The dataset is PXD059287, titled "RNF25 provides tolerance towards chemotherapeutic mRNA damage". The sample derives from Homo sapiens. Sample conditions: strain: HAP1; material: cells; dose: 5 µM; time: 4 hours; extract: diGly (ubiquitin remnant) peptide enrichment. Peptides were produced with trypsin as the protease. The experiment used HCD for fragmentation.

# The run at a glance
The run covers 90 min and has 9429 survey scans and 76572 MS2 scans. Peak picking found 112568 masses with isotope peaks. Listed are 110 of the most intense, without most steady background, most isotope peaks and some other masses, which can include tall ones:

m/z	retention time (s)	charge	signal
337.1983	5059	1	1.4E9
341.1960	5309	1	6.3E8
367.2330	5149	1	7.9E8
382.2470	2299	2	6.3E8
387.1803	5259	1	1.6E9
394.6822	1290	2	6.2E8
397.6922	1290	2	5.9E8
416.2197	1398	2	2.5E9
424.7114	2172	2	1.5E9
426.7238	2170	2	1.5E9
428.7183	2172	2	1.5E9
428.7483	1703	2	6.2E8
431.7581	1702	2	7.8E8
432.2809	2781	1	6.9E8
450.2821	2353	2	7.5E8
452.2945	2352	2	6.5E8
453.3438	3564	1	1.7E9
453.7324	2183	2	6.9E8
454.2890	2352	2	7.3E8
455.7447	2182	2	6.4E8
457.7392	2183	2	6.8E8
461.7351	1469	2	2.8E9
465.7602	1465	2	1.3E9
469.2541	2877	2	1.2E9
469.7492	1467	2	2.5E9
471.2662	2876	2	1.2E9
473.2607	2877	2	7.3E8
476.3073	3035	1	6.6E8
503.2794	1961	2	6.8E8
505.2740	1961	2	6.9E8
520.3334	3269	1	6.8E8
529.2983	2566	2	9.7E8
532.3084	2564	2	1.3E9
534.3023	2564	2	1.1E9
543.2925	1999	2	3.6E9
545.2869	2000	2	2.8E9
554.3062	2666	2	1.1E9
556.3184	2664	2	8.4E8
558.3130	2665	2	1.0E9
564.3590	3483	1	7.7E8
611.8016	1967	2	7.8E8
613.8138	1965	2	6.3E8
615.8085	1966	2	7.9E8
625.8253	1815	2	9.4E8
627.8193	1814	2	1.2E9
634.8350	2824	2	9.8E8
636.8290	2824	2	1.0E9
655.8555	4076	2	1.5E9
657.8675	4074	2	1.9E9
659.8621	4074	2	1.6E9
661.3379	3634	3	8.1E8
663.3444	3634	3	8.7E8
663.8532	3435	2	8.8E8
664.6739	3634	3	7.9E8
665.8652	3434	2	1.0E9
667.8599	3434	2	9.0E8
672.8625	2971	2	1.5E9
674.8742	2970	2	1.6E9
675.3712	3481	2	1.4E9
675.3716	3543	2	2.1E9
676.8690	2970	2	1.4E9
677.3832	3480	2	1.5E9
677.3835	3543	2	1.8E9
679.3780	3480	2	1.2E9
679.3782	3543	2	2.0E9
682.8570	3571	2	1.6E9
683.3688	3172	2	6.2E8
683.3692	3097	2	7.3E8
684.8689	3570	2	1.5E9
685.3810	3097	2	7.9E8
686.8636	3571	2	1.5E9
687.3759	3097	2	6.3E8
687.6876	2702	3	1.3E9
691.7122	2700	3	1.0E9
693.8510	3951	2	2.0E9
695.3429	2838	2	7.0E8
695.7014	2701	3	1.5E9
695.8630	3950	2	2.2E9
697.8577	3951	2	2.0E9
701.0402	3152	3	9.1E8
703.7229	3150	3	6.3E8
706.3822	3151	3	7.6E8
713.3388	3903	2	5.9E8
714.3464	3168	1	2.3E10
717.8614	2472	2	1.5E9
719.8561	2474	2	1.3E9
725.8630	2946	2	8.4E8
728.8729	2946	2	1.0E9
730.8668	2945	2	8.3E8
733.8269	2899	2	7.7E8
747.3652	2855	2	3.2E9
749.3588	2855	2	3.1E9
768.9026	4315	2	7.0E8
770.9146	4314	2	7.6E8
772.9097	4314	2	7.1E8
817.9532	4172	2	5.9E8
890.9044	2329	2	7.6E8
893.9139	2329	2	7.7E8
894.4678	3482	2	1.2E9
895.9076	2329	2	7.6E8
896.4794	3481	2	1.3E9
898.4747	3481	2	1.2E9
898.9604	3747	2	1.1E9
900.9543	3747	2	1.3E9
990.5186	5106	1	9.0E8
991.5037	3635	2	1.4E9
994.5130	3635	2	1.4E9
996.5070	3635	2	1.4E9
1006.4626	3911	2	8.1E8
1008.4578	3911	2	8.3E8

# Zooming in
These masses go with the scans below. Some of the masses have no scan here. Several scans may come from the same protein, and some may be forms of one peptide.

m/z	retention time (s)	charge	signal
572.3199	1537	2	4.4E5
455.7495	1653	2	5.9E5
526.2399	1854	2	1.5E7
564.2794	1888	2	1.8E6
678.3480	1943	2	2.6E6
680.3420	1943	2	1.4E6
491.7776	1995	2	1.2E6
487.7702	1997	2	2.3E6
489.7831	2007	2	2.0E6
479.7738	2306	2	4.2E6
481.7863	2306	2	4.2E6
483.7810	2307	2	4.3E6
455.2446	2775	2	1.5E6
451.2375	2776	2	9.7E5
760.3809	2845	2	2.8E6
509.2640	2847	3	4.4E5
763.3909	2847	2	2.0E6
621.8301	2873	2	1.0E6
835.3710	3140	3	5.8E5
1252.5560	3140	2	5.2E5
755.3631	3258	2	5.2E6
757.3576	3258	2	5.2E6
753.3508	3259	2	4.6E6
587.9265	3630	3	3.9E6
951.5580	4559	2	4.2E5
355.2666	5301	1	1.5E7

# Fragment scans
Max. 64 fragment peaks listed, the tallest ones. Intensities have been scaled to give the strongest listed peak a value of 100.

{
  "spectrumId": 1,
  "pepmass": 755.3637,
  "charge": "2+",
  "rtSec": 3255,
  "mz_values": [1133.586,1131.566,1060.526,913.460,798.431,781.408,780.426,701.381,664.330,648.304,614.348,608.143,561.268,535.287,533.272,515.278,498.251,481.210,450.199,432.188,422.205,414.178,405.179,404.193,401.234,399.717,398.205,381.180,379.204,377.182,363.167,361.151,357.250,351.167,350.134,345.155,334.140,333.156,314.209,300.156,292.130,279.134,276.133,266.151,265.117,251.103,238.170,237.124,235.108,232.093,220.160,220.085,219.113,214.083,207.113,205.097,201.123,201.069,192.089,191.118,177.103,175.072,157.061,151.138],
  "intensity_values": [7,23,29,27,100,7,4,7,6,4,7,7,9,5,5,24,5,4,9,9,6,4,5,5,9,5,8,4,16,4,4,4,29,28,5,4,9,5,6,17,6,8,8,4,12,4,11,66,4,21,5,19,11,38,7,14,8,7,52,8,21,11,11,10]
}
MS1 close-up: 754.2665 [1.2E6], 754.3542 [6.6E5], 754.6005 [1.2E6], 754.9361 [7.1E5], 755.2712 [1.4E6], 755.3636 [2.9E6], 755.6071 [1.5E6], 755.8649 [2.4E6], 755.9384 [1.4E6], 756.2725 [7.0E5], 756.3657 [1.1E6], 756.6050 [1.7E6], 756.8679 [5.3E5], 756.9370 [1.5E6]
Peak labels: 151.14 is y1 +K(+4), 238.17 is y2 +S, 401.23 is y3 +Y, 515.28 is y4 +N, 614.35 is y5 +V, 701.38 is y6 +S, 798.43 is y7 +P, 399.72 is y7^2+, 913.46 is y8 +D, 1060.53 is y9 +F, 1131.57 is y10 +A, 175.07 is b2 +SS, 232.09 is b3 +G, 450.20 is b5 +FA, 220.16 is y2-H2O, 498.25 is y4-NH3, 780.43 is y7-H2O, 781.41 is y7-NH3, 157.06 is b2-H2O, 214.08 is b3-H2O, 361.15 is b4-H2O, 432.19 is b5-H2O, 422.21 is a5, 177.10 is GF-CO internal, 191.12 is FA-CO internal, 205.10 is GF internal, 219.11 is FA internal, 251.10 is YS internal, 276.13 is GFA internal, 292.13 is SGF internal, 334.14 is AFD internal, 363.17 is SGFA internal, 377.18 is VNY internal, 398.21 is PSVN internal, 481.21 is FAFD internal, 561.27 is PSVNY internal, 648.30 is PSVNYS internal
Best candidate: SSGFAFDPSVNYSK(+4) - 99%

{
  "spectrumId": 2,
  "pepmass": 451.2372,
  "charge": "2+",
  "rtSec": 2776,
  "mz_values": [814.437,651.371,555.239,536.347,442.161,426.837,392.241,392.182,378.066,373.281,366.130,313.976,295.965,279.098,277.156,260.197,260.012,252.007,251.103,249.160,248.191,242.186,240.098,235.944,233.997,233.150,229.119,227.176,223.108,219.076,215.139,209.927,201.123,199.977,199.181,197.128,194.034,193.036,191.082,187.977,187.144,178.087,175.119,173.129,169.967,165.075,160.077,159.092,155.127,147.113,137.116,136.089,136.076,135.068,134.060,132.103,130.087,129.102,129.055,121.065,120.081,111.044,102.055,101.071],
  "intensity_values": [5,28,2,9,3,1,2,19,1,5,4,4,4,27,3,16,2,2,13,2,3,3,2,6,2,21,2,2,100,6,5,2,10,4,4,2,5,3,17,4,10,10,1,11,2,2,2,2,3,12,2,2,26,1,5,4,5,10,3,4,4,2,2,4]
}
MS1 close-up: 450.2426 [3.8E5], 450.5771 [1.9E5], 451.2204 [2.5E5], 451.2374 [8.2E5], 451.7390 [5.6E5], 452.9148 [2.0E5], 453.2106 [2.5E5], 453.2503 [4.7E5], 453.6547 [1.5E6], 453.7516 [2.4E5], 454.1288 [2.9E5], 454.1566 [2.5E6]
Peak labels: 147.11 is y1 +K, 260.20 is y2 +L, 373.28 is y3 +L, 536.35 is y4 +Y, 651.37 is y5 +D, 814.44 is y6 +Y, 251.10 is b2 +SY, 366.13 is b3 +D, 129.10 is y1-H2O, 130.09 is y1-NH3, 242.19 is y2-H2O, 223.11 is a2, 199.18 is LL-CO internal, 227.18 is LL internal, 249.16 is YL-CO internal, 277.16 is YL internal, 279.10 is YD internal, 392.18 is DYL internal, 442.16 is YDY internal, 136.08 is Y immonium
Best candidate: SYDYLLK - 99%

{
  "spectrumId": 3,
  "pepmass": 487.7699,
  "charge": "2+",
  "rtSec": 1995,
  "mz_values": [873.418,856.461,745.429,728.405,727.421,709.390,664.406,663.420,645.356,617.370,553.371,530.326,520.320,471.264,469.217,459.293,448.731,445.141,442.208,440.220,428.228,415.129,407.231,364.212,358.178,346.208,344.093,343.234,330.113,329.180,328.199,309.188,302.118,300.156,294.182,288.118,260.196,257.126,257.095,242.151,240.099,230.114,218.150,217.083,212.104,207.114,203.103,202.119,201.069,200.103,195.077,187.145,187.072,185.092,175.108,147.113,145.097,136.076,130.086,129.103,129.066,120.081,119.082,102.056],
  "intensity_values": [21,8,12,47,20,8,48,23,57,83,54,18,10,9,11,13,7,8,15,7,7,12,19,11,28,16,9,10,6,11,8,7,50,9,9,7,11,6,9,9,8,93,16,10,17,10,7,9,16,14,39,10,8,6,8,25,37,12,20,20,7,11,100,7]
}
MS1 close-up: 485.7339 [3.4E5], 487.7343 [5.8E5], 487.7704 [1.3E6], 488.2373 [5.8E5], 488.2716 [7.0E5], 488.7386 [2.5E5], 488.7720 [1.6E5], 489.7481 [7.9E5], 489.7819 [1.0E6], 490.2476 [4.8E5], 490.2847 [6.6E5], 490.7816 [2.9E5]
Peak labels: 147.11 is y1 +K, 260.20 is y2 +L, 407.23 is y3 +M(ox), 520.32 is y4 +L, 617.37 is y5 +P, 309.19 is y5^2+, 745.43 is y6 +Q, 230.11 is b2 +TQ, 129.10 is y1-H2O, 130.09 is y1-NH3, 343.23 is y3-CH4SO, 553.37 is y5-CH4SO, 728.41 is y6-NH3, 856.46 is y7-NH3, 212.10 is b2-H2O, 202.12 is a2, 358.18 is PLM(ox) internal, 471.26 is PLM(ox)L internal
Best candidate: TQQPLM(ox)LK - 99%

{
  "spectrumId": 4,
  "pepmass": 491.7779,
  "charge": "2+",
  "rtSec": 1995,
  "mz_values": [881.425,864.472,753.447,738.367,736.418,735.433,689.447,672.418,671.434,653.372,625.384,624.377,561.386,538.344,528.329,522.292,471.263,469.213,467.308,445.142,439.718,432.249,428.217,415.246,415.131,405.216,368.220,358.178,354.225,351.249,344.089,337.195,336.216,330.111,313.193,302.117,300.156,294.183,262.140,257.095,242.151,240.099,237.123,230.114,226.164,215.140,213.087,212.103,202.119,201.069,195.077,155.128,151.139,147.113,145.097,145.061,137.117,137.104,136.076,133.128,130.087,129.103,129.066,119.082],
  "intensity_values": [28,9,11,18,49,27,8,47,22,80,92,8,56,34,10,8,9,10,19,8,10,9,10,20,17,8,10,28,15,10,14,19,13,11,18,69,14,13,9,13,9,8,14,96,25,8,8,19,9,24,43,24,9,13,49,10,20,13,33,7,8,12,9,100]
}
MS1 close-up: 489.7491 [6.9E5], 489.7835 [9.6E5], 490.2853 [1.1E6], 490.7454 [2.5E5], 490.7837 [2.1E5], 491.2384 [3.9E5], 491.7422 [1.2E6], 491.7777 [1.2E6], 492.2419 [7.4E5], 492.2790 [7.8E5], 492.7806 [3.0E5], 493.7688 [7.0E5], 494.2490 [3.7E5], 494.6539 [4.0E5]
Relative to scan 3, the neutral mass is about 8.02 Da heavier. Recurring here: that scan's b2. Moved by the same mass, divided by the ion's charge: that scan's y1 to 155.13, y3 to 415.25, y4 to 528.33, y5 to 625.38, y5^2+ to 313.19.
Peak labels: 155.13 is y1 +K(+8), 415.25 is y3 +M(ox)L, 528.33 is y4 +L, 625.38 is y5 +P, 313.19 is y5^2+, 753.45 is y6 +Q, 230.11 is b2 +TQ, 358.18 is b3 +Q, 137.12 is y1-H2O, 351.25 is y3-CH4SO, 561.39 is y5-CH4SO, 689.45 is y6-CH4SO, 736.42 is y6-NH3, 864.47 is y7-NH3, 212.10 is b2-H2O, 213.09 is b2-NH3, 202.12 is a2, 471.26 is PLM(ox)L internal
Best candidate: TQQPLM(ox)LK(+8) - 99%

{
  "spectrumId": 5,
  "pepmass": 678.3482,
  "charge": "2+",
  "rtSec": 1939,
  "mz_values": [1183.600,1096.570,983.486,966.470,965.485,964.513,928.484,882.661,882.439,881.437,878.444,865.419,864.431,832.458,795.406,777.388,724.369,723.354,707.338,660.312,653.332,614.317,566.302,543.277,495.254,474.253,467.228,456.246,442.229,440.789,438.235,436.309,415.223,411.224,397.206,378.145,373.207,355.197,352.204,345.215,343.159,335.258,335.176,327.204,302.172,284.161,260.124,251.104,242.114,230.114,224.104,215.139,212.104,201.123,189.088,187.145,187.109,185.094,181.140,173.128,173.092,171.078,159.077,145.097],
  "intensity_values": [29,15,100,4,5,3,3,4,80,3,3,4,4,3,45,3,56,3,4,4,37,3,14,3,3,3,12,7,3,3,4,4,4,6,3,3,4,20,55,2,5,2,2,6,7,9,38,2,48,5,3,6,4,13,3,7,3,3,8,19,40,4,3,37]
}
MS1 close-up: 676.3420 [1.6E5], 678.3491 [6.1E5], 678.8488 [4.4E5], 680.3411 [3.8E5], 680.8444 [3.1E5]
Peak labels: 181.14 is y1 +R(+6), 352.20 is y3 +GN, 467.23 is y4 +D, 566.30 is y5 +V, 653.33 is y6 +S, 724.37 is y7 +A, 795.41 is y8 +A, 882.44 is y9 +S, 983.49 is y10 +T, 1096.57 is y11 +L, 1183.60 is y12 +S, 173.09 is b2 +TA, 260.12 is b3 +S, 373.21 is b4 +L, 474.25 is b5 +T, 335.18 is y3-NH3, 707.34 is y7-NH3, 777.39 is y8-H2O, 864.43 is y9-H2O, 865.42 is y9-NH3, 242.11 is b3-H2O, 355.20 is b4-H2O, 456.25 is b5-H2O, 543.28 is b6-H2O, 614.32 is b7-H2O, 145.10 is a2, 345.22 is a4, 159.08 is AS internal, 171.08 is TS-H2O internal, 173.13 is SL-CO internal, 187.11 is SV internal, 187.15 is LT-CO internal, 189.09 is TS internal, 201.12 is SL internal, 212.10 is SAA-H2O internal, 215.14 is LT internal, 230.11 is SAA internal, 284.16 is SLT-H2O internal, 302.17 is SLT internal
Best candidate: TASLTSAASVDGNR(+6) - 99%

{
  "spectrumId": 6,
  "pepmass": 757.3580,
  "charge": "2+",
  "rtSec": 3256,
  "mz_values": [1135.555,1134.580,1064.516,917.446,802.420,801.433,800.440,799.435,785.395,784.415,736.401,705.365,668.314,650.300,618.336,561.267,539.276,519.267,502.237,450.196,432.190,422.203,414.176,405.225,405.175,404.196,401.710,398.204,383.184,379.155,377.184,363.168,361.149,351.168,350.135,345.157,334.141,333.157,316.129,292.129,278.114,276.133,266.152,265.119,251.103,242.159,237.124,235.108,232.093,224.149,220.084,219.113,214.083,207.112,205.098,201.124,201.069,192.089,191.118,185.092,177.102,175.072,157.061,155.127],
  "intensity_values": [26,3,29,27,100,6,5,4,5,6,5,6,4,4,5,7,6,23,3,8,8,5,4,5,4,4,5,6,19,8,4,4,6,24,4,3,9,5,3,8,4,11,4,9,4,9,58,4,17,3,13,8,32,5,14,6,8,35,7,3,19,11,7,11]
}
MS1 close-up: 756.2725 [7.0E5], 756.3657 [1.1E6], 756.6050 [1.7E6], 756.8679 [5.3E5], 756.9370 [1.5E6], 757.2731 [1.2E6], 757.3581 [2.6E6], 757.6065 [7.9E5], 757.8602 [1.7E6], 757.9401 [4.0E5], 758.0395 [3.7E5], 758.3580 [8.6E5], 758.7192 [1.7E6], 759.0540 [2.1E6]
Relative to scan 1, the neutral mass is about 3.99 Da heavier. Recurring here: scan 1's b2, b3 and b5. Shifted by that mass: scan 1's y1 to 155.13, y2 to 242.16, y3 to 405.23, y4 to 519.27, y5 to 618.34.
Peak labels: 155.13 is y1 +K(+8), 242.16 is y2 +S, 405.23 is y3 +Y, 519.27 is y4 +N, 618.34 is y5 +V, 705.37 is y6 +S, 802.42 is y7 +P, 401.71 is y7^2+, 917.45 is y8 +D, 1064.52 is y9 +F, 1135.56 is y10 +A, 175.07 is b2 +SS, 232.09 is b3 +G, 450.20 is b5 +FA, 224.15 is y2-H2O, 502.24 is y4-NH3, 784.42 is y7-H2O, 785.40 is y7-NH3, 157.06 is b2-H2O, 214.08 is b3-H2O, 361.15 is b4-H2O, 432.19 is b5-H2O, 422.20 is a5, 177.10 is GF-CO internal, 185.09 is PS internal, 191.12 is FA-CO internal, 205.10 is GF internal, 219.11 is FA internal, 251.10 is YS internal, 276.13 is GFA internal, 278.11 is NY internal, 292.13 is SGF internal, 334.14 is AFD internal, 363.17 is SGFA internal, 377.18 is VNY internal, 398.20 is PSVN internal, 561.27 is PSVNY internal
Best candidate: SSGFAFDPSVNYSK(+8) - 99%

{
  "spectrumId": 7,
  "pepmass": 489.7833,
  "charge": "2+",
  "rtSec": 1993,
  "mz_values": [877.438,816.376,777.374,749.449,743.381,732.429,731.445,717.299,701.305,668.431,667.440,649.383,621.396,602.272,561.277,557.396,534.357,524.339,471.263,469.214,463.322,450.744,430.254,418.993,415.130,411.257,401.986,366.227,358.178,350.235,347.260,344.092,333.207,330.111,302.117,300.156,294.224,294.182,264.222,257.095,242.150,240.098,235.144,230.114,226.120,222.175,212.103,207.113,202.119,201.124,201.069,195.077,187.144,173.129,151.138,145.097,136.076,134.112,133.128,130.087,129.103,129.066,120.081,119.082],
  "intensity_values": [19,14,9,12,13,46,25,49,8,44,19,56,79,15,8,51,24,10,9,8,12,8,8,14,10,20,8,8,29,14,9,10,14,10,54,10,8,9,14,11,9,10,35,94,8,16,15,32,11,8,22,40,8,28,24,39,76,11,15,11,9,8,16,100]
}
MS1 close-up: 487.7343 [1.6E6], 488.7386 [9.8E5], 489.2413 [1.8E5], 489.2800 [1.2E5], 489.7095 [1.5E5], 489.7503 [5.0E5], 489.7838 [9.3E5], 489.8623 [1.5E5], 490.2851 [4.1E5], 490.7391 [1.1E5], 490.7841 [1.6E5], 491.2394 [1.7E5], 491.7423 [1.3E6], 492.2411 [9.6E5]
Against scan 3, the neutral mass is about 4.03 Da heavier. Shared peaks include that scan's b2. Shifted by that mass: scan 3's y1 to 151.14, y2 to 264.22, y3 to 411.26, y4 to 524.34, y5 to 621.40.
Peak labels: 151.14 is y1 +K(+4), 264.22 is y2 +L, 411.26 is y3 +M(ox), 524.34 is y4 +L, 621.40 is y5 +P, 749.45 is y6 +Q, 230.11 is b2 +TQ, 358.18 is b3 +Q, 133.13 is y1-H2O, 134.11 is y1-NH3, 347.26 is y3-CH4SO, 557.40 is y5-CH4SO, 732.43 is y6-NH3, 212.10 is b2-H2O, 202.12 is a2, 471.26 is PLM(ox)L internal
Best candidate: TQQPLM(ox)LK(+4) - 99%

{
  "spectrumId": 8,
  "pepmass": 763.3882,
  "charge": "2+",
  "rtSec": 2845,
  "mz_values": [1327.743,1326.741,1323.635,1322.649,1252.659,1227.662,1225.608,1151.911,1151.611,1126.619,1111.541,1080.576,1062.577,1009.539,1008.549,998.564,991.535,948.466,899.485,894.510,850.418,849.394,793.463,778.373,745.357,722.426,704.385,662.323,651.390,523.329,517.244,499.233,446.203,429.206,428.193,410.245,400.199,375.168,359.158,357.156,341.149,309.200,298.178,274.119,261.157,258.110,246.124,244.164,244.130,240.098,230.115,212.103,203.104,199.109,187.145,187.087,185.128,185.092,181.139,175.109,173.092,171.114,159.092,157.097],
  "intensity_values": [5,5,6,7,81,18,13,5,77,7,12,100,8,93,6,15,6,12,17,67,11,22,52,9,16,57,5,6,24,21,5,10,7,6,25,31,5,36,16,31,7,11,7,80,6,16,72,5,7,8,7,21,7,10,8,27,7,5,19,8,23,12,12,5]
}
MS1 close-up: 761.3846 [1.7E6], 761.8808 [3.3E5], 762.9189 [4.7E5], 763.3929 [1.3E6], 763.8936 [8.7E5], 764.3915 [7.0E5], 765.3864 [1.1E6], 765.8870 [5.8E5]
Peak labels: 181.14 is y1 +R(+6), 309.20 is y2 +Q, 410.25 is y3 +T, 523.33 is y4 +I, 651.39 is y5 +Q, 722.43 is y6 +A, 793.46 is y7 +A, 894.51 is y8 +T, 1009.54 is y9 +D, 1080.58 is y10 +A, 1151.61 is y11 +A, 1252.66 is y12 +T, 274.12 is b2 +SW, 375.17 is b3 +T, 446.20 is b4 +A, 517.24 is b5 +A, 991.54 is y9-H2O, 357.16 is b3-H2O, 428.19 is b4-H2O, 499.23 is b5-H2O, 246.12 is a2, 173.09 is TA internal, 212.10 is TQ-H2O internal, 230.12 is TQ internal, 244.13 is TAA internal, 258.11 is AAD internal, 359.16 is TAAD internal, 159.09 is W immonium
Best candidate: SWTAADTAAQITQR(+6) - 99%

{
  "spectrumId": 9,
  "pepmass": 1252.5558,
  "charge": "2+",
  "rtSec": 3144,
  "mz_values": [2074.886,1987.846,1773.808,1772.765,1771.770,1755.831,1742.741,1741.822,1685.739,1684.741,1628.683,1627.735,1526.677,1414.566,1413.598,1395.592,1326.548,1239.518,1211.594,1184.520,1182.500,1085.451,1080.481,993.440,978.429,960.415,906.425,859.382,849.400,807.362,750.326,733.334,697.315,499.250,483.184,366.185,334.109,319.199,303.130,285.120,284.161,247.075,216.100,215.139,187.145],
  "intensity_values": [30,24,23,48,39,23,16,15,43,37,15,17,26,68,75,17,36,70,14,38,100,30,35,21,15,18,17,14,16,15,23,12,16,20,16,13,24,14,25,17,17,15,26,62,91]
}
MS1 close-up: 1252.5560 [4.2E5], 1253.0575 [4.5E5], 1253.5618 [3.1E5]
Peak labels: 247.08 is y1 +C[+125.0477], 334.11 is y2 +S, 1085.45 is y9, 1182.50 is y10 +P, 1239.52 is y11 +G, 1326.55 is y12 +S, 1413.60 is y13 +S, 1526.68 is y14 +L, 1627.74 is y15 +T, 1684.74 is y16 +G, 1771.77 is y17 +S, 1987.85 is y19 +SE, 2074.89 is y20 +S, 215.14 is b2 +TL, 733.33 is b7, 978.43 is b10 +SGT, 906.43 is b19^2+, 1395.59 is y13-H2O, 284.16 is b3-H2O, 499.25 is b5-H2O, 859.38 is b9-H2O, 960.42 is b10-H2O, 187.15 is a2, 216.10 is SQ internal, 285.12 is SQS-H2O internal, 303.13 is SQS internal, 1685.74 is y16 13C, 1772.77 is y17 13C
Best candidate: TLSQSSESGTLSSGPPGHTMEVSC[+125.0477] - 90%

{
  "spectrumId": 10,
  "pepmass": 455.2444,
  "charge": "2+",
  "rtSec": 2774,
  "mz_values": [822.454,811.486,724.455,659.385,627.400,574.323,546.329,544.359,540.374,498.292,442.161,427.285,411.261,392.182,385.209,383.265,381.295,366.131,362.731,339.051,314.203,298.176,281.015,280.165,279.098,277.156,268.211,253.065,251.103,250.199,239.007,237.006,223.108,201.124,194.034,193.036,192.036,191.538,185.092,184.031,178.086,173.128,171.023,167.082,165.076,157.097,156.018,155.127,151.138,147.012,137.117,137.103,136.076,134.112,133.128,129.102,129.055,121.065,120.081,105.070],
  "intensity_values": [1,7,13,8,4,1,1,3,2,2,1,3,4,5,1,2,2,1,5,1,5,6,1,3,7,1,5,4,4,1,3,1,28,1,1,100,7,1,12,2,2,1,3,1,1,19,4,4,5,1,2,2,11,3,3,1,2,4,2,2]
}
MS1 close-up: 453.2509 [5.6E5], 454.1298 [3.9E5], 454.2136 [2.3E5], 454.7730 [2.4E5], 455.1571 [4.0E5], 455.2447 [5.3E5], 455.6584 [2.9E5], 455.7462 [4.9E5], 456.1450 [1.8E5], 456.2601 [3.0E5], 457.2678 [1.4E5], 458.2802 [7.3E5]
Against scan 2, this peptide measures about 8.01 Da heavier. Shared peaks include scan 2's b2 and b3. Shifted by that mass: that scan's y1 to 155.13, y2 to 268.21, y3 to 381.30, y4 to 544.36, y5 to 659.39.
Peak labels: 155.13 is y1 +K(+8), 268.21 is y2 +L, 381.30 is y3 +L, 544.36 is y4 +Y, 659.39 is y5 +D, 822.45 is y6 +Y, 251.10 is b2 +SY, 366.13 is b3 +D, 137.12 is y1-H2O, 250.20 is y2-H2O, 223.11 is a2, 136.08 is Y immonium
Best candidate: SYDYLLK(+8) - 90%

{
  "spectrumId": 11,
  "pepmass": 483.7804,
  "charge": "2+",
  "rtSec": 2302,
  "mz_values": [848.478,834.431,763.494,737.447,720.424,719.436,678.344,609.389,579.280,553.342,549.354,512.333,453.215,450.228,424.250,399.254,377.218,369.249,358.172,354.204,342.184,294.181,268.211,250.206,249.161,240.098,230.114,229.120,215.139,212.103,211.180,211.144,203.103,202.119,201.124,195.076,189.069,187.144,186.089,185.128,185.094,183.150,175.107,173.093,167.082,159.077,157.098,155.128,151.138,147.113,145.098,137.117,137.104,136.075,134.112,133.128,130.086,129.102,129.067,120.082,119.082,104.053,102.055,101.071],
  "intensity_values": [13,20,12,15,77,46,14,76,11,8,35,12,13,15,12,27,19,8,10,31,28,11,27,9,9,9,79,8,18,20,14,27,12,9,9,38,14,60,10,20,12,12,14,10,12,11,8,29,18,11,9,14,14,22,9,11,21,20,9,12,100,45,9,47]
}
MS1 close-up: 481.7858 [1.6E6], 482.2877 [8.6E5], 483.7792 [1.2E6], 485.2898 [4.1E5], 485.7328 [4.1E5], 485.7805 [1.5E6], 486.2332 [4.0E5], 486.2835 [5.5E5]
Compared with scan 4, this peptide measures about 16.00 Da lighter. Recurring here: that scan's b2, b3 and y1. Shifted by that mass: scan 4's y3 to 399.25, y4 to 512.33, y5 to 609.39, y6 to 737.45.
Peak labels: 155.13 is y1 +K(+8), 268.21 is y2 +L, 399.25 is y3 +M, 512.33 is y4 +L, 609.39 is y5 +P, 737.45 is y6 +Q, 230.11 is b2 +TQ, 358.17 is b3 +Q, 137.12 is y1-H2O, 720.42 is y6-NH3, 848.48 is y7-NH3, 212.10 is b2-H2O, 202.12 is a2, 342.18 is PLM internal, 101.07 is Q immonium, 104.05 is M immonium
Best candidate: TQQPLMLK(+8) - 99%

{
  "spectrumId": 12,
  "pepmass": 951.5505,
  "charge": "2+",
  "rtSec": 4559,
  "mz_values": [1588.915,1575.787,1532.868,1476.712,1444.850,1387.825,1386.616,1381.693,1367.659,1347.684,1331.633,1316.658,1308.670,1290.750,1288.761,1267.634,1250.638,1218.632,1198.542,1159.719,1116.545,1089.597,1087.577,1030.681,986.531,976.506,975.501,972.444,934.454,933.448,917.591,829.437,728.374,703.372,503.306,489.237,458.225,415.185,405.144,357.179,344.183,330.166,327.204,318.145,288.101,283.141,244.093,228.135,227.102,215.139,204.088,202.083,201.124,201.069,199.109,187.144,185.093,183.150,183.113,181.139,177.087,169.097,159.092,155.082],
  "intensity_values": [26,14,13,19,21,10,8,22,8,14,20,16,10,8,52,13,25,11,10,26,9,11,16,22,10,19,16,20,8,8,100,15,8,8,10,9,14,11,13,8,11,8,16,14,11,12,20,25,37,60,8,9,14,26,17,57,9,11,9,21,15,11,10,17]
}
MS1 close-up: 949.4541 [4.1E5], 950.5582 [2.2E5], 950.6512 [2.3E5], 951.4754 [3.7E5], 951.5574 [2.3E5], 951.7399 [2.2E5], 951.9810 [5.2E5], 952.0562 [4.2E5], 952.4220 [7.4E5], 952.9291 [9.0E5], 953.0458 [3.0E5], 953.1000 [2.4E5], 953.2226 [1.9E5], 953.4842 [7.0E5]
Peak labels: 181.14 is y1 +R(+6), 917.59 is y8, 1030.68 is y9 +L, 1159.72 is y10 +E, 1288.76 is y11 +E, 1387.83 is y12 +V, 1444.85 is y13 +G, 1588.92 is y15 +GS, 215.14 is b2 +TL, 187.14 is a2, 202.08 is GSG internal, 415.19 is GVEE internal
Best candidate: TLVGSGVEELPSNILLVR(+6) - 99%

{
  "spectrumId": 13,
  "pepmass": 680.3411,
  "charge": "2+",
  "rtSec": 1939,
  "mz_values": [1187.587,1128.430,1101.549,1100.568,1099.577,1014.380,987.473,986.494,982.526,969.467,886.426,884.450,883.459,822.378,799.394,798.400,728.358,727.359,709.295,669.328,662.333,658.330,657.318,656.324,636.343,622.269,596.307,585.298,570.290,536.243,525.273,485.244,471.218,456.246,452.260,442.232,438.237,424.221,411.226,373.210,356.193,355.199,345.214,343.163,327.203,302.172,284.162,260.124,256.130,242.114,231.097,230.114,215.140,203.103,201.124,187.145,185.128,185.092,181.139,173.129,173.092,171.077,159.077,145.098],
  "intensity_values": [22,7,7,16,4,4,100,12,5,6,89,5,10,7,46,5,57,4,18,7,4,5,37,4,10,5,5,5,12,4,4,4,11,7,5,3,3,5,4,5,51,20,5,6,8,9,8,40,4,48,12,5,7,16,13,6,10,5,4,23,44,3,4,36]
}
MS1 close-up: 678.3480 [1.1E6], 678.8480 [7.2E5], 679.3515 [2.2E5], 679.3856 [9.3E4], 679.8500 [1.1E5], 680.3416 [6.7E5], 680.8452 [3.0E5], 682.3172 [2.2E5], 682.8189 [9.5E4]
Against scan 5, the neutral mass is about 3.99 Da heavier. The peaks in common include scan 5's b2, b3 and b4. Moved by the same mass: that scan's y1 to 185.13, y3 to 356.19, y4 to 471.22, y5 to 570.29, y6 to 657.32.
Peak labels: 185.13 is y1 +R(+10), 356.19 is y3 +GN, 471.22 is y4 +D, 570.29 is y5 +V, 657.32 is y6 +S, 728.36 is y7 +A, 799.39 is y8 +A, 886.43 is y9 +S, 987.47 is y10 +T, 1100.57 is y11 +L, 1187.59 is y12 +S, 173.09 is b2 +TA, 260.12 is b3 +S, 373.21 is b4 +L, 969.47 is y10-H2O, 585.30 is y12-H2O^2+, 242.11 is b3-H2O, 355.20 is b4-H2O, 456.25 is b5-H2O, 145.10 is a2, 345.21 is a4, 159.08 is AS internal, 173.13 is SL-CO internal, 187.15 is LT-CO internal, 201.12 is SL internal, 215.14 is LT internal, 230.11 is SAA internal, 284.16 is SLT-H2O internal, 302.17 is SLT internal
Best candidate: TASLTSAASVDGNR(+10) - 99%

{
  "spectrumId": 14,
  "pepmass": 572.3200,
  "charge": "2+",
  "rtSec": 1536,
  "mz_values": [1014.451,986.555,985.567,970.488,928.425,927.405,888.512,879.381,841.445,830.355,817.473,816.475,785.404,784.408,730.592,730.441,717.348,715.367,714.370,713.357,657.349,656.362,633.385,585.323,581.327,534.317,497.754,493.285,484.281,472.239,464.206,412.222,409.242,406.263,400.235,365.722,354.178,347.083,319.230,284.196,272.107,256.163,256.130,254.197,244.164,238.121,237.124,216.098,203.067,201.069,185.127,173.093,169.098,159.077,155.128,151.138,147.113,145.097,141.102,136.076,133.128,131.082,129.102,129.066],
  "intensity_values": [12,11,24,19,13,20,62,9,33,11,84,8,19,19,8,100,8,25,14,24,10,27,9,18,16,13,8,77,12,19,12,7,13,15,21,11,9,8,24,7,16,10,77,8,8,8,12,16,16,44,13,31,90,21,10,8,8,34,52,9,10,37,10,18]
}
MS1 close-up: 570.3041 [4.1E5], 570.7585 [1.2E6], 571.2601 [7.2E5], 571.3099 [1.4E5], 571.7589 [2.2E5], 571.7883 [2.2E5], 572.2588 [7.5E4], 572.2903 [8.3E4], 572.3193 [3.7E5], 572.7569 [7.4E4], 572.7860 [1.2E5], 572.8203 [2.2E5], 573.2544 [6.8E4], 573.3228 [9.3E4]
Peak labels: 151.14 is y1 +K(+4), 319.23 is y3 +PA, 406.26 is y4 +S, 534.32 is y5 +Q, 633.39 is y6 +V, 730.44 is y7 +P, 365.72 is y7^2+, 817.47 is y8 +S, 409.24 is y8^2+, 888.51 is y9 +A, 985.57 is y10 +P, 493.29 is y10^2+, 159.08 is b2 +SA, 256.13 is b3 +P, 133.13 is y1-H2O, 400.24 is y8-H2O^2+, 484.28 is y10-H2O^2+, 238.12 is b3-H2O, 131.08 is a2, 141.10 is AP-CO internal, 169.10 is AP internal, 216.10 is QS internal, 412.22 is SPVQ internal
Best candidate: SAPASPVQSPAK(+4) - 99%

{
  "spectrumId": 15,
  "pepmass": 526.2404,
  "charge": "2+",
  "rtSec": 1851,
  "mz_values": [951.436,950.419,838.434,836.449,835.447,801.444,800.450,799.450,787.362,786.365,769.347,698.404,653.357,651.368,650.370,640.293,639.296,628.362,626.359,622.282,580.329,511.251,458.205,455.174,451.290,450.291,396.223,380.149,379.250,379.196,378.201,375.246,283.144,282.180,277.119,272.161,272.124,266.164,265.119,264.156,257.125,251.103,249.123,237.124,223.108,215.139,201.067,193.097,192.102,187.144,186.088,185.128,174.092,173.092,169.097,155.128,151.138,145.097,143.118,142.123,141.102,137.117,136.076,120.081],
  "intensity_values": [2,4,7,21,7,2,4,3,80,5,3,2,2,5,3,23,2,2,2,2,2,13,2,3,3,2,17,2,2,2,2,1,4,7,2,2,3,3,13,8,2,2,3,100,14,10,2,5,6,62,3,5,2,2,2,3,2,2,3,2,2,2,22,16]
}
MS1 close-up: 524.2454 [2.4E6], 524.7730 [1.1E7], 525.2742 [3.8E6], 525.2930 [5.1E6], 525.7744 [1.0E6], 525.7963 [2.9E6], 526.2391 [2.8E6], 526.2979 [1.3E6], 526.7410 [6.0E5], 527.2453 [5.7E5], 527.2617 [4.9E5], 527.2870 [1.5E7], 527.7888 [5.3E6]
Peak labels: 185.13 is y1 +R(+10), 282.18 is y2 +P, 396.22 is y3 +N, 511.25 is y4 +D, 640.29 is y5 +E, 787.36 is y6 +F, 950.42 is y7 +Y, 265.12 is b2 +TY, 379.20 is y3-NH3, 622.28 is y5-H2O, 769.35 is y6-H2O, 237.12 is a2, 249.12 is FE-CO internal, 277.12 is FE internal, 120.08 is F immonium, 136.08 is Y immonium
Best candidate: TYFEDNPR(+10) - 99%

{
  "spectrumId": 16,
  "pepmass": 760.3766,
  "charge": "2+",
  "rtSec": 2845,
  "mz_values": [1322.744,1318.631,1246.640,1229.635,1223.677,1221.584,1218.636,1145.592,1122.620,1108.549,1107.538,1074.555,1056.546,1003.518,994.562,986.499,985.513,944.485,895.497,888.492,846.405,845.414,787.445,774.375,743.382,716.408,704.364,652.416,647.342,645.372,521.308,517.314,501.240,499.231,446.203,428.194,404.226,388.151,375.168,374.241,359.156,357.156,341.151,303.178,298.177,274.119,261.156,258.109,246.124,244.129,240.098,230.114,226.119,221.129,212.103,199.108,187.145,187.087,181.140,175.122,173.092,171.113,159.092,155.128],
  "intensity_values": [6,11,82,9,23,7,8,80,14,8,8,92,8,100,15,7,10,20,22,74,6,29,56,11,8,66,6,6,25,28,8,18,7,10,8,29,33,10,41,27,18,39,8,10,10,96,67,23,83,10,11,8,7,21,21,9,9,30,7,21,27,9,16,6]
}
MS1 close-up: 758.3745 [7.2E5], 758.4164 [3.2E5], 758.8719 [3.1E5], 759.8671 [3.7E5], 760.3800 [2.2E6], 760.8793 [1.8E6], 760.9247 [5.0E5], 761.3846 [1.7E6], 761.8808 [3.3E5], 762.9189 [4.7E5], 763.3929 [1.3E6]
Relative to scan 8, the neutral mass is about 6.02 Da lighter. The peaks in common include scan 8's b2, b3 and b4. Moved by the same mass: scan 8's y1 to 175.12, y2 to 303.18, y3 to 404.23, y4 to 517.31, y5 to 645.37.
Peak labels: 175.12 is y1 +R, 303.18 is y2 +Q, 404.23 is y3 +T, 517.31 is y4 +I, 645.37 is y5 +Q, 716.41 is y6 +A, 787.45 is y7 +A, 888.49 is y8 +T, 1003.52 is y9 +D, 1074.56 is y10 +A, 1145.59 is y11 +A, 1246.64 is y12 +T, 274.12 is b2 +SW, 375.17 is b3 +T, 446.20 is b4 +A, 985.51 is y9-H2O, 986.50 is y9-NH3, 1056.55 is y10-H2O, 357.16 is b3-H2O, 428.19 is b4-H2O, 499.23 is b5-H2O, 246.12 is a2, 173.09 is TA internal, 212.10 is TQ-H2O internal, 226.12 is TAA-H2O internal, 230.11 is TQ internal, 244.13 is TAA internal, 258.11 is AAD internal, 359.16 is TAAD internal, 159.09 is W immonium
Best candidate: SWTAADTAAQITQR - 99%

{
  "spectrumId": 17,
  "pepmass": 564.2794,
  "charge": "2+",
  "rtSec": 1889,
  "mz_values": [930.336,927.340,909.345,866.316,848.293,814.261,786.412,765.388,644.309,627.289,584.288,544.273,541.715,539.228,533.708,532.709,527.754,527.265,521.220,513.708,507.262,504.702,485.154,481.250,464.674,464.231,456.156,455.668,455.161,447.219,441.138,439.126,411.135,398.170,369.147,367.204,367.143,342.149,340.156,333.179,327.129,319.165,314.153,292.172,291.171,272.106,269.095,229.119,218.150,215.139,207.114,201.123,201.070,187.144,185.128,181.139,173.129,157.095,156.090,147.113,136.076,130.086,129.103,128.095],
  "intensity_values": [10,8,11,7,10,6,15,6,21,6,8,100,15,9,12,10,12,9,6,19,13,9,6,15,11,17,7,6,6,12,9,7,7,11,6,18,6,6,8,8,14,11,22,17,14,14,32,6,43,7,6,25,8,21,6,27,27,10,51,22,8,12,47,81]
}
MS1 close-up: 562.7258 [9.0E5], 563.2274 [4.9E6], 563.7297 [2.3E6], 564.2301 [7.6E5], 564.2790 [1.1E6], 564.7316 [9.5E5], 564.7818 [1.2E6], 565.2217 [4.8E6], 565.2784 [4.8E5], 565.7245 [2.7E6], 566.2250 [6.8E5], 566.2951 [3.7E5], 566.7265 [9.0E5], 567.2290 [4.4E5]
Peak labels: 147.11 is y1 +K, 218.15 is y2 +A, 333.18 is y3 +D, 447.22 is y4 +N, 544.27 is y5 +P, 786.41 is y6 +K[+114.0429], 342.15 is b2 +C[+125.0477]I, 584.29 is b3 +K[+114.0429], 129.10 is y1-H2O, 130.09 is y1-NH3, 201.12 is y2-NH3, 201.07 is a1, 314.15 is a2, 327.13 is PND internal, 398.17 is PNDA internal
Best candidate: C[+125.0477]IK[+114.0429]PNDAK - 90%

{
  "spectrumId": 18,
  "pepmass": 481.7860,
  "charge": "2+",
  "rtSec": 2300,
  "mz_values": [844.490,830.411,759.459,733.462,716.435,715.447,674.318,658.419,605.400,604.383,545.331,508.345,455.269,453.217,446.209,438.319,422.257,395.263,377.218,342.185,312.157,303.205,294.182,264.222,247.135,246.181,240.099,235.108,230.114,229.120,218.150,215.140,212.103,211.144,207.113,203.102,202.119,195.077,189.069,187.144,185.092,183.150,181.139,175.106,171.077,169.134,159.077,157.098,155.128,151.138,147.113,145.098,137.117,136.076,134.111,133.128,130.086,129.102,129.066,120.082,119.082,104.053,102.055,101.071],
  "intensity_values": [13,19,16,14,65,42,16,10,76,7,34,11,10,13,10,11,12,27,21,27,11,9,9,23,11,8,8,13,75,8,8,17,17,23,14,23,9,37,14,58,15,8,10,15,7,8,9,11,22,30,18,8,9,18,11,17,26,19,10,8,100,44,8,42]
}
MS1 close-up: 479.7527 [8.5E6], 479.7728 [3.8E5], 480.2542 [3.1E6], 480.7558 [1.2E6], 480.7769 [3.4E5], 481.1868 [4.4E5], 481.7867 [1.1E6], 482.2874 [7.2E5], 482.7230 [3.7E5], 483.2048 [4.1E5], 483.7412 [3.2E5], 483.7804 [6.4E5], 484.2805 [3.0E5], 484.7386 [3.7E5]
Against scan 7, this peptide measures about 15.99 Da lighter. The peaks in common include scan 7's b2, y1 and y2. Moved by the same mass: scan 7's y3 to 395.26, y4 to 508.35, y5 to 605.40, y6 to 733.46.
Peak labels: 151.14 is y1 +K(+4), 264.22 is y2 +L, 395.26 is y3 +M, 508.35 is y4 +L, 605.40 is y5 +P, 303.21 is y5^2+, 733.46 is y6 +Q, 230.11 is b2 +TQ, 133.13 is y1-H2O, 134.11 is y1-NH3, 716.44 is y6-NH3, 844.49 is y7-NH3, 212.10 is b2-H2O, 202.12 is a2, 342.19 is PLM internal, 455.27 is PLML internal, 101.07 is Q immonium, 104.05 is M immonium
Best candidate: TQQPLMLK(+4) - 99%

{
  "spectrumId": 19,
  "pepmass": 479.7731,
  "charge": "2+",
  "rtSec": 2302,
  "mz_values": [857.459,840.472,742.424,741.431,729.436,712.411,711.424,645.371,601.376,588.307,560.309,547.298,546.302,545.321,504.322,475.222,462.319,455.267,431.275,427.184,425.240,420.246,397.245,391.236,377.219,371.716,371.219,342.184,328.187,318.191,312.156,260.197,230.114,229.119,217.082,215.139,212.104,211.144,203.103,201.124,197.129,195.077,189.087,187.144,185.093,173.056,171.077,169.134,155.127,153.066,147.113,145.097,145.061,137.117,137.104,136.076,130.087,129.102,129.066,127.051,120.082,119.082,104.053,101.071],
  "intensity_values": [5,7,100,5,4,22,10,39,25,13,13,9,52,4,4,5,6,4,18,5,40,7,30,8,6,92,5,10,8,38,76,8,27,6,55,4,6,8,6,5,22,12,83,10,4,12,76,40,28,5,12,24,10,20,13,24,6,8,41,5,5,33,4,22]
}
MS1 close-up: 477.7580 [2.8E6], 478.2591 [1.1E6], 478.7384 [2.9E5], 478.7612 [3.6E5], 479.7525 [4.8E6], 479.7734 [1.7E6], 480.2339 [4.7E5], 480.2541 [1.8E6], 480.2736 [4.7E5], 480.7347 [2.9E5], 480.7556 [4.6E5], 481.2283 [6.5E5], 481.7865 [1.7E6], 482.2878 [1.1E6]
Relative to scan 18, this peptide measures about 4.03 Da lighter. Shared peaks include that scan's b2. Moved by the same mass: that scan's y1 to 147.11, y2 to 260.20, y3 to 391.24, y4 to 504.32, y5 to 601.38.
Peak labels: 147.11 is y1 +K, 260.20 is y2 +L, 391.24 is y3 +M, 504.32 is y4 +L, 601.38 is y5 +P, 729.44 is y6 +Q, 230.11 is b2 +TQ, 129.10 is y1-H2O, 130.09 is y1-NH3, 712.41 is y6-NH3, 840.47 is y7-NH3, 212.10 is b2-H2O, 101.07 is Q immonium, 104.05 is M immonium
Best candidate: TQQPLMLK - 90%

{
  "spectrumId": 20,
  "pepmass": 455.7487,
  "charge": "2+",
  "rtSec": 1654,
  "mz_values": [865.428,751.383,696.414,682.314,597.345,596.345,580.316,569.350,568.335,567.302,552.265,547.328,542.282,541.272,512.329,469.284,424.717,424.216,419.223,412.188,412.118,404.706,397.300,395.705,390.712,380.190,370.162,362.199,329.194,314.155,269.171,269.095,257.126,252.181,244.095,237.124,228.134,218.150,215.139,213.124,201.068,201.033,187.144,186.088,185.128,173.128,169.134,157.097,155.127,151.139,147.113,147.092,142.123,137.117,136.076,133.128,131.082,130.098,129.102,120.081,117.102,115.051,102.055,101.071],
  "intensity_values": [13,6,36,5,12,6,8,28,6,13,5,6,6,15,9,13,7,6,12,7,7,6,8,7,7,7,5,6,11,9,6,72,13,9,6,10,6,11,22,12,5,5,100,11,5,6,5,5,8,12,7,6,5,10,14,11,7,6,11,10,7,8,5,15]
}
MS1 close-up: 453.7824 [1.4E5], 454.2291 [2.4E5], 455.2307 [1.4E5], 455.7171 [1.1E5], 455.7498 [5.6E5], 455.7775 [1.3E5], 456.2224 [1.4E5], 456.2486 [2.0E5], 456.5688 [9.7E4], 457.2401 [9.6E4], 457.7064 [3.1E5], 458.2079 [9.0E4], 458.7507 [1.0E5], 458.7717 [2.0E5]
Peak labels: none made
Best candidate: no confident match

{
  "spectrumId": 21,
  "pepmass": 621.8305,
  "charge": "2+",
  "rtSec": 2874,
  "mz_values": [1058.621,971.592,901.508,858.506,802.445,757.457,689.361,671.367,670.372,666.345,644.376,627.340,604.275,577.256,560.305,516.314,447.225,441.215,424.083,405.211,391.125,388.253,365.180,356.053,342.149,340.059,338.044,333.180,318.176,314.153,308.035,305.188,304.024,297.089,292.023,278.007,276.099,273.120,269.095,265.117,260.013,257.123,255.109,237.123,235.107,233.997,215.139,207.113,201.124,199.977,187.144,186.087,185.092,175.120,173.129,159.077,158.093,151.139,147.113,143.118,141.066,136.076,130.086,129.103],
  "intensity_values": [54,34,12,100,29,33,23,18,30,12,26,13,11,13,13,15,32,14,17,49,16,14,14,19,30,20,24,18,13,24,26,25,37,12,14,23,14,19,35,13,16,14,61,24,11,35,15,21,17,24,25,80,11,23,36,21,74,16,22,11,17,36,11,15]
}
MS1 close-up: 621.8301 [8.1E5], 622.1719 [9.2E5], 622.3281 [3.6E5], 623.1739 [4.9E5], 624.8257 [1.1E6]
Peak labels: 147.11 is y1 +K, 318.18 is y3 +NG, 560.31 is y4 +K[+114.0429], 689.36 is y5 +E, 802.45 is y6 +I, 901.51 is y7 +V, 342.15 is b2 +C[+125.0477]L, 441.22 is b3 +V, 129.10 is y1-H2O, 130.09 is y1-NH3, 314.15 is a2
Best candidate: C[+125.0477]LVIEK[+114.0429]NGK - 90%

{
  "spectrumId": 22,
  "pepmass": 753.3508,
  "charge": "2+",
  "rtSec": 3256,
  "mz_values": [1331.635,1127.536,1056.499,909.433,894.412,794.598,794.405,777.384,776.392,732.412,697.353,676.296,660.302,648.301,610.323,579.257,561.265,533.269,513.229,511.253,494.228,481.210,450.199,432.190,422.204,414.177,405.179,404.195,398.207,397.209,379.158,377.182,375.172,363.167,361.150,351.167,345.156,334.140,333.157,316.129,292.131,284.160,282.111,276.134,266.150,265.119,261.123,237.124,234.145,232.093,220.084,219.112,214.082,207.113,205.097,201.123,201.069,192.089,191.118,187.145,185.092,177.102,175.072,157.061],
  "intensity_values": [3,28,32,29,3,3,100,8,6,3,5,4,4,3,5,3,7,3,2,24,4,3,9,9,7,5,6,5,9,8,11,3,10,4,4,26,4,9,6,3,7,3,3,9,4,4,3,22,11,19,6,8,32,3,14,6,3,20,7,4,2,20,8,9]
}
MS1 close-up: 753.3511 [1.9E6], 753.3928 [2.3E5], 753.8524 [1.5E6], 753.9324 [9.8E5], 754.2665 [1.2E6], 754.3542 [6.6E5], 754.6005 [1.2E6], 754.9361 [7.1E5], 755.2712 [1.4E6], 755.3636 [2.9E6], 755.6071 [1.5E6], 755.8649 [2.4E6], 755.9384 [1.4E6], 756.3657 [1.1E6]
Relative to scan 1, this peptide measures about 4.03 Da lighter. The peaks in common include scan 1's b2, b3 and b5. Shifted by that mass: scan 1's y2 to 234.15, y3 to 397.21, y4 to 511.25, y5 to 610.32, y6 to 697.35.
Peak labels: 234.15 is y2 +SK, 397.21 is y3 +Y, 511.25 is y4 +N, 610.32 is y5 +V, 697.35 is y6 +S, 794.41 is y7 +P, 909.43 is y8 +D, 1056.50 is y9 +F, 1127.54 is y10 +A, 1331.64 is y12 +GF, 175.07 is b2 +SS, 232.09 is b3 +G, 379.16 is b4 +F, 450.20 is b5 +A, 494.23 is y4-NH3, 776.39 is y7-H2O, 777.38 is y7-NH3, 157.06 is b2-H2O, 214.08 is b3-H2O, 361.15 is b4-H2O, 432.19 is b5-H2O, 579.26 is b6-H2O, 351.17 is a4, 422.20 is a5, 177.10 is GF-CO internal, 185.09 is PS internal, 191.12 is FA-CO internal, 205.10 is GF internal, 219.11 is FA internal, 266.15 is PSV-H2O internal, 276.13 is GFA internal, 284.16 is PSV internal, 292.13 is SGF internal, 334.14 is AFD internal, 363.17 is SGFA internal, 377.18 is VNY internal, 398.21 is PSVN internal, 481.21 is FAFD internal, 561.27 is PSVNY internal, 648.30 is PSVNYS internal
Best candidate: SSGFAFDPSVNYSK - 99%

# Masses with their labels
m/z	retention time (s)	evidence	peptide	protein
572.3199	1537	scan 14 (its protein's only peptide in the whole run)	SAPASPVQSPAK(+4)	ADD2 (rests on one peptide)
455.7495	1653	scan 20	unassigned	-
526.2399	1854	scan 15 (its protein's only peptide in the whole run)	TYFEDNPR(+10)	DDX56 (rests on one peptide)
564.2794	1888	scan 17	C[+125.0477]IK[+114.0429]PNDAK	MYO1C
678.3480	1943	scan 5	TASLTSAASVDGNR(+6)	NDRG2
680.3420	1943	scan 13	TASLTSAASVDGNR(+10)	NDRG2
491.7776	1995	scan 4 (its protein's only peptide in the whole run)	TQQPLM(ox)LK(+8)	TBCE (rests on one peptide)
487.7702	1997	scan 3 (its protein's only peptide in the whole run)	TQQPLM(ox)LK	TBCE (rests on one peptide)
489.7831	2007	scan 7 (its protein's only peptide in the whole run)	TQQPLM(ox)LK(+4)	TBCE (rests on one peptide)
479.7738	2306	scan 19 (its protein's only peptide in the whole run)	TQQPLMLK	TBCE (rests on one peptide)
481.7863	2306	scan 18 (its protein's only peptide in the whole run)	TQQPLMLK(+4)	TBCE (rests on one peptide)
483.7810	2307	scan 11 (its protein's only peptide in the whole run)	TQQPLMLK(+8)	TBCE (rests on one peptide)
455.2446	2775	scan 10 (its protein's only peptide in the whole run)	SYDYLLK(+8)	RAB40C (rests on one peptide)
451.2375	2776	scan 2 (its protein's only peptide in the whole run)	SYDYLLK	RAB40C (rests on one peptide)
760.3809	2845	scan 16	SWTAADTAAQITQR	HLA-C (or a close relative)
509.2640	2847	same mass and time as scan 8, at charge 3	SWTAADTAAQITQR(+6)	HLA-C (or a close relative)
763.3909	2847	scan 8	SWTAADTAAQITQR(+6)	HLA-C (or a close relative)
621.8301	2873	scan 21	C[+125.0477]LVIEK[+114.0429]NGK	HSPA14
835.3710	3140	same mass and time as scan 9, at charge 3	TLSQSSESGTLSSGPPGHTMEVSC[+125.0477]	NDRG2
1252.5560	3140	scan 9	TLSQSSESGTLSSGPPGHTMEVSC[+125.0477]	NDRG2
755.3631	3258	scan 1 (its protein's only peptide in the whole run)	SSGFAFDPSVNYSK(+4)	TRIM22 (rests on one peptide)
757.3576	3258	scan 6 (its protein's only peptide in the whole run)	SSGFAFDPSVNYSK(+8)	TRIM22 (rests on one peptide)
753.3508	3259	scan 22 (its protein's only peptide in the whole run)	SSGFAFDPSVNYSK	TRIM22 (rests on one peptide)
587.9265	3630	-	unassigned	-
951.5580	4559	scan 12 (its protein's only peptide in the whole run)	TLVGSGVEELPSNILLVR(+6)	SH3RF1 (rests on one peptide)
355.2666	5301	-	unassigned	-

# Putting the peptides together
- Scans 5, 9 and 13: 2 peptides of Protein NDRG2 (NDRG2, Q9UN36). These scans cover residues 330-343 and 348-371 of its 371 residues.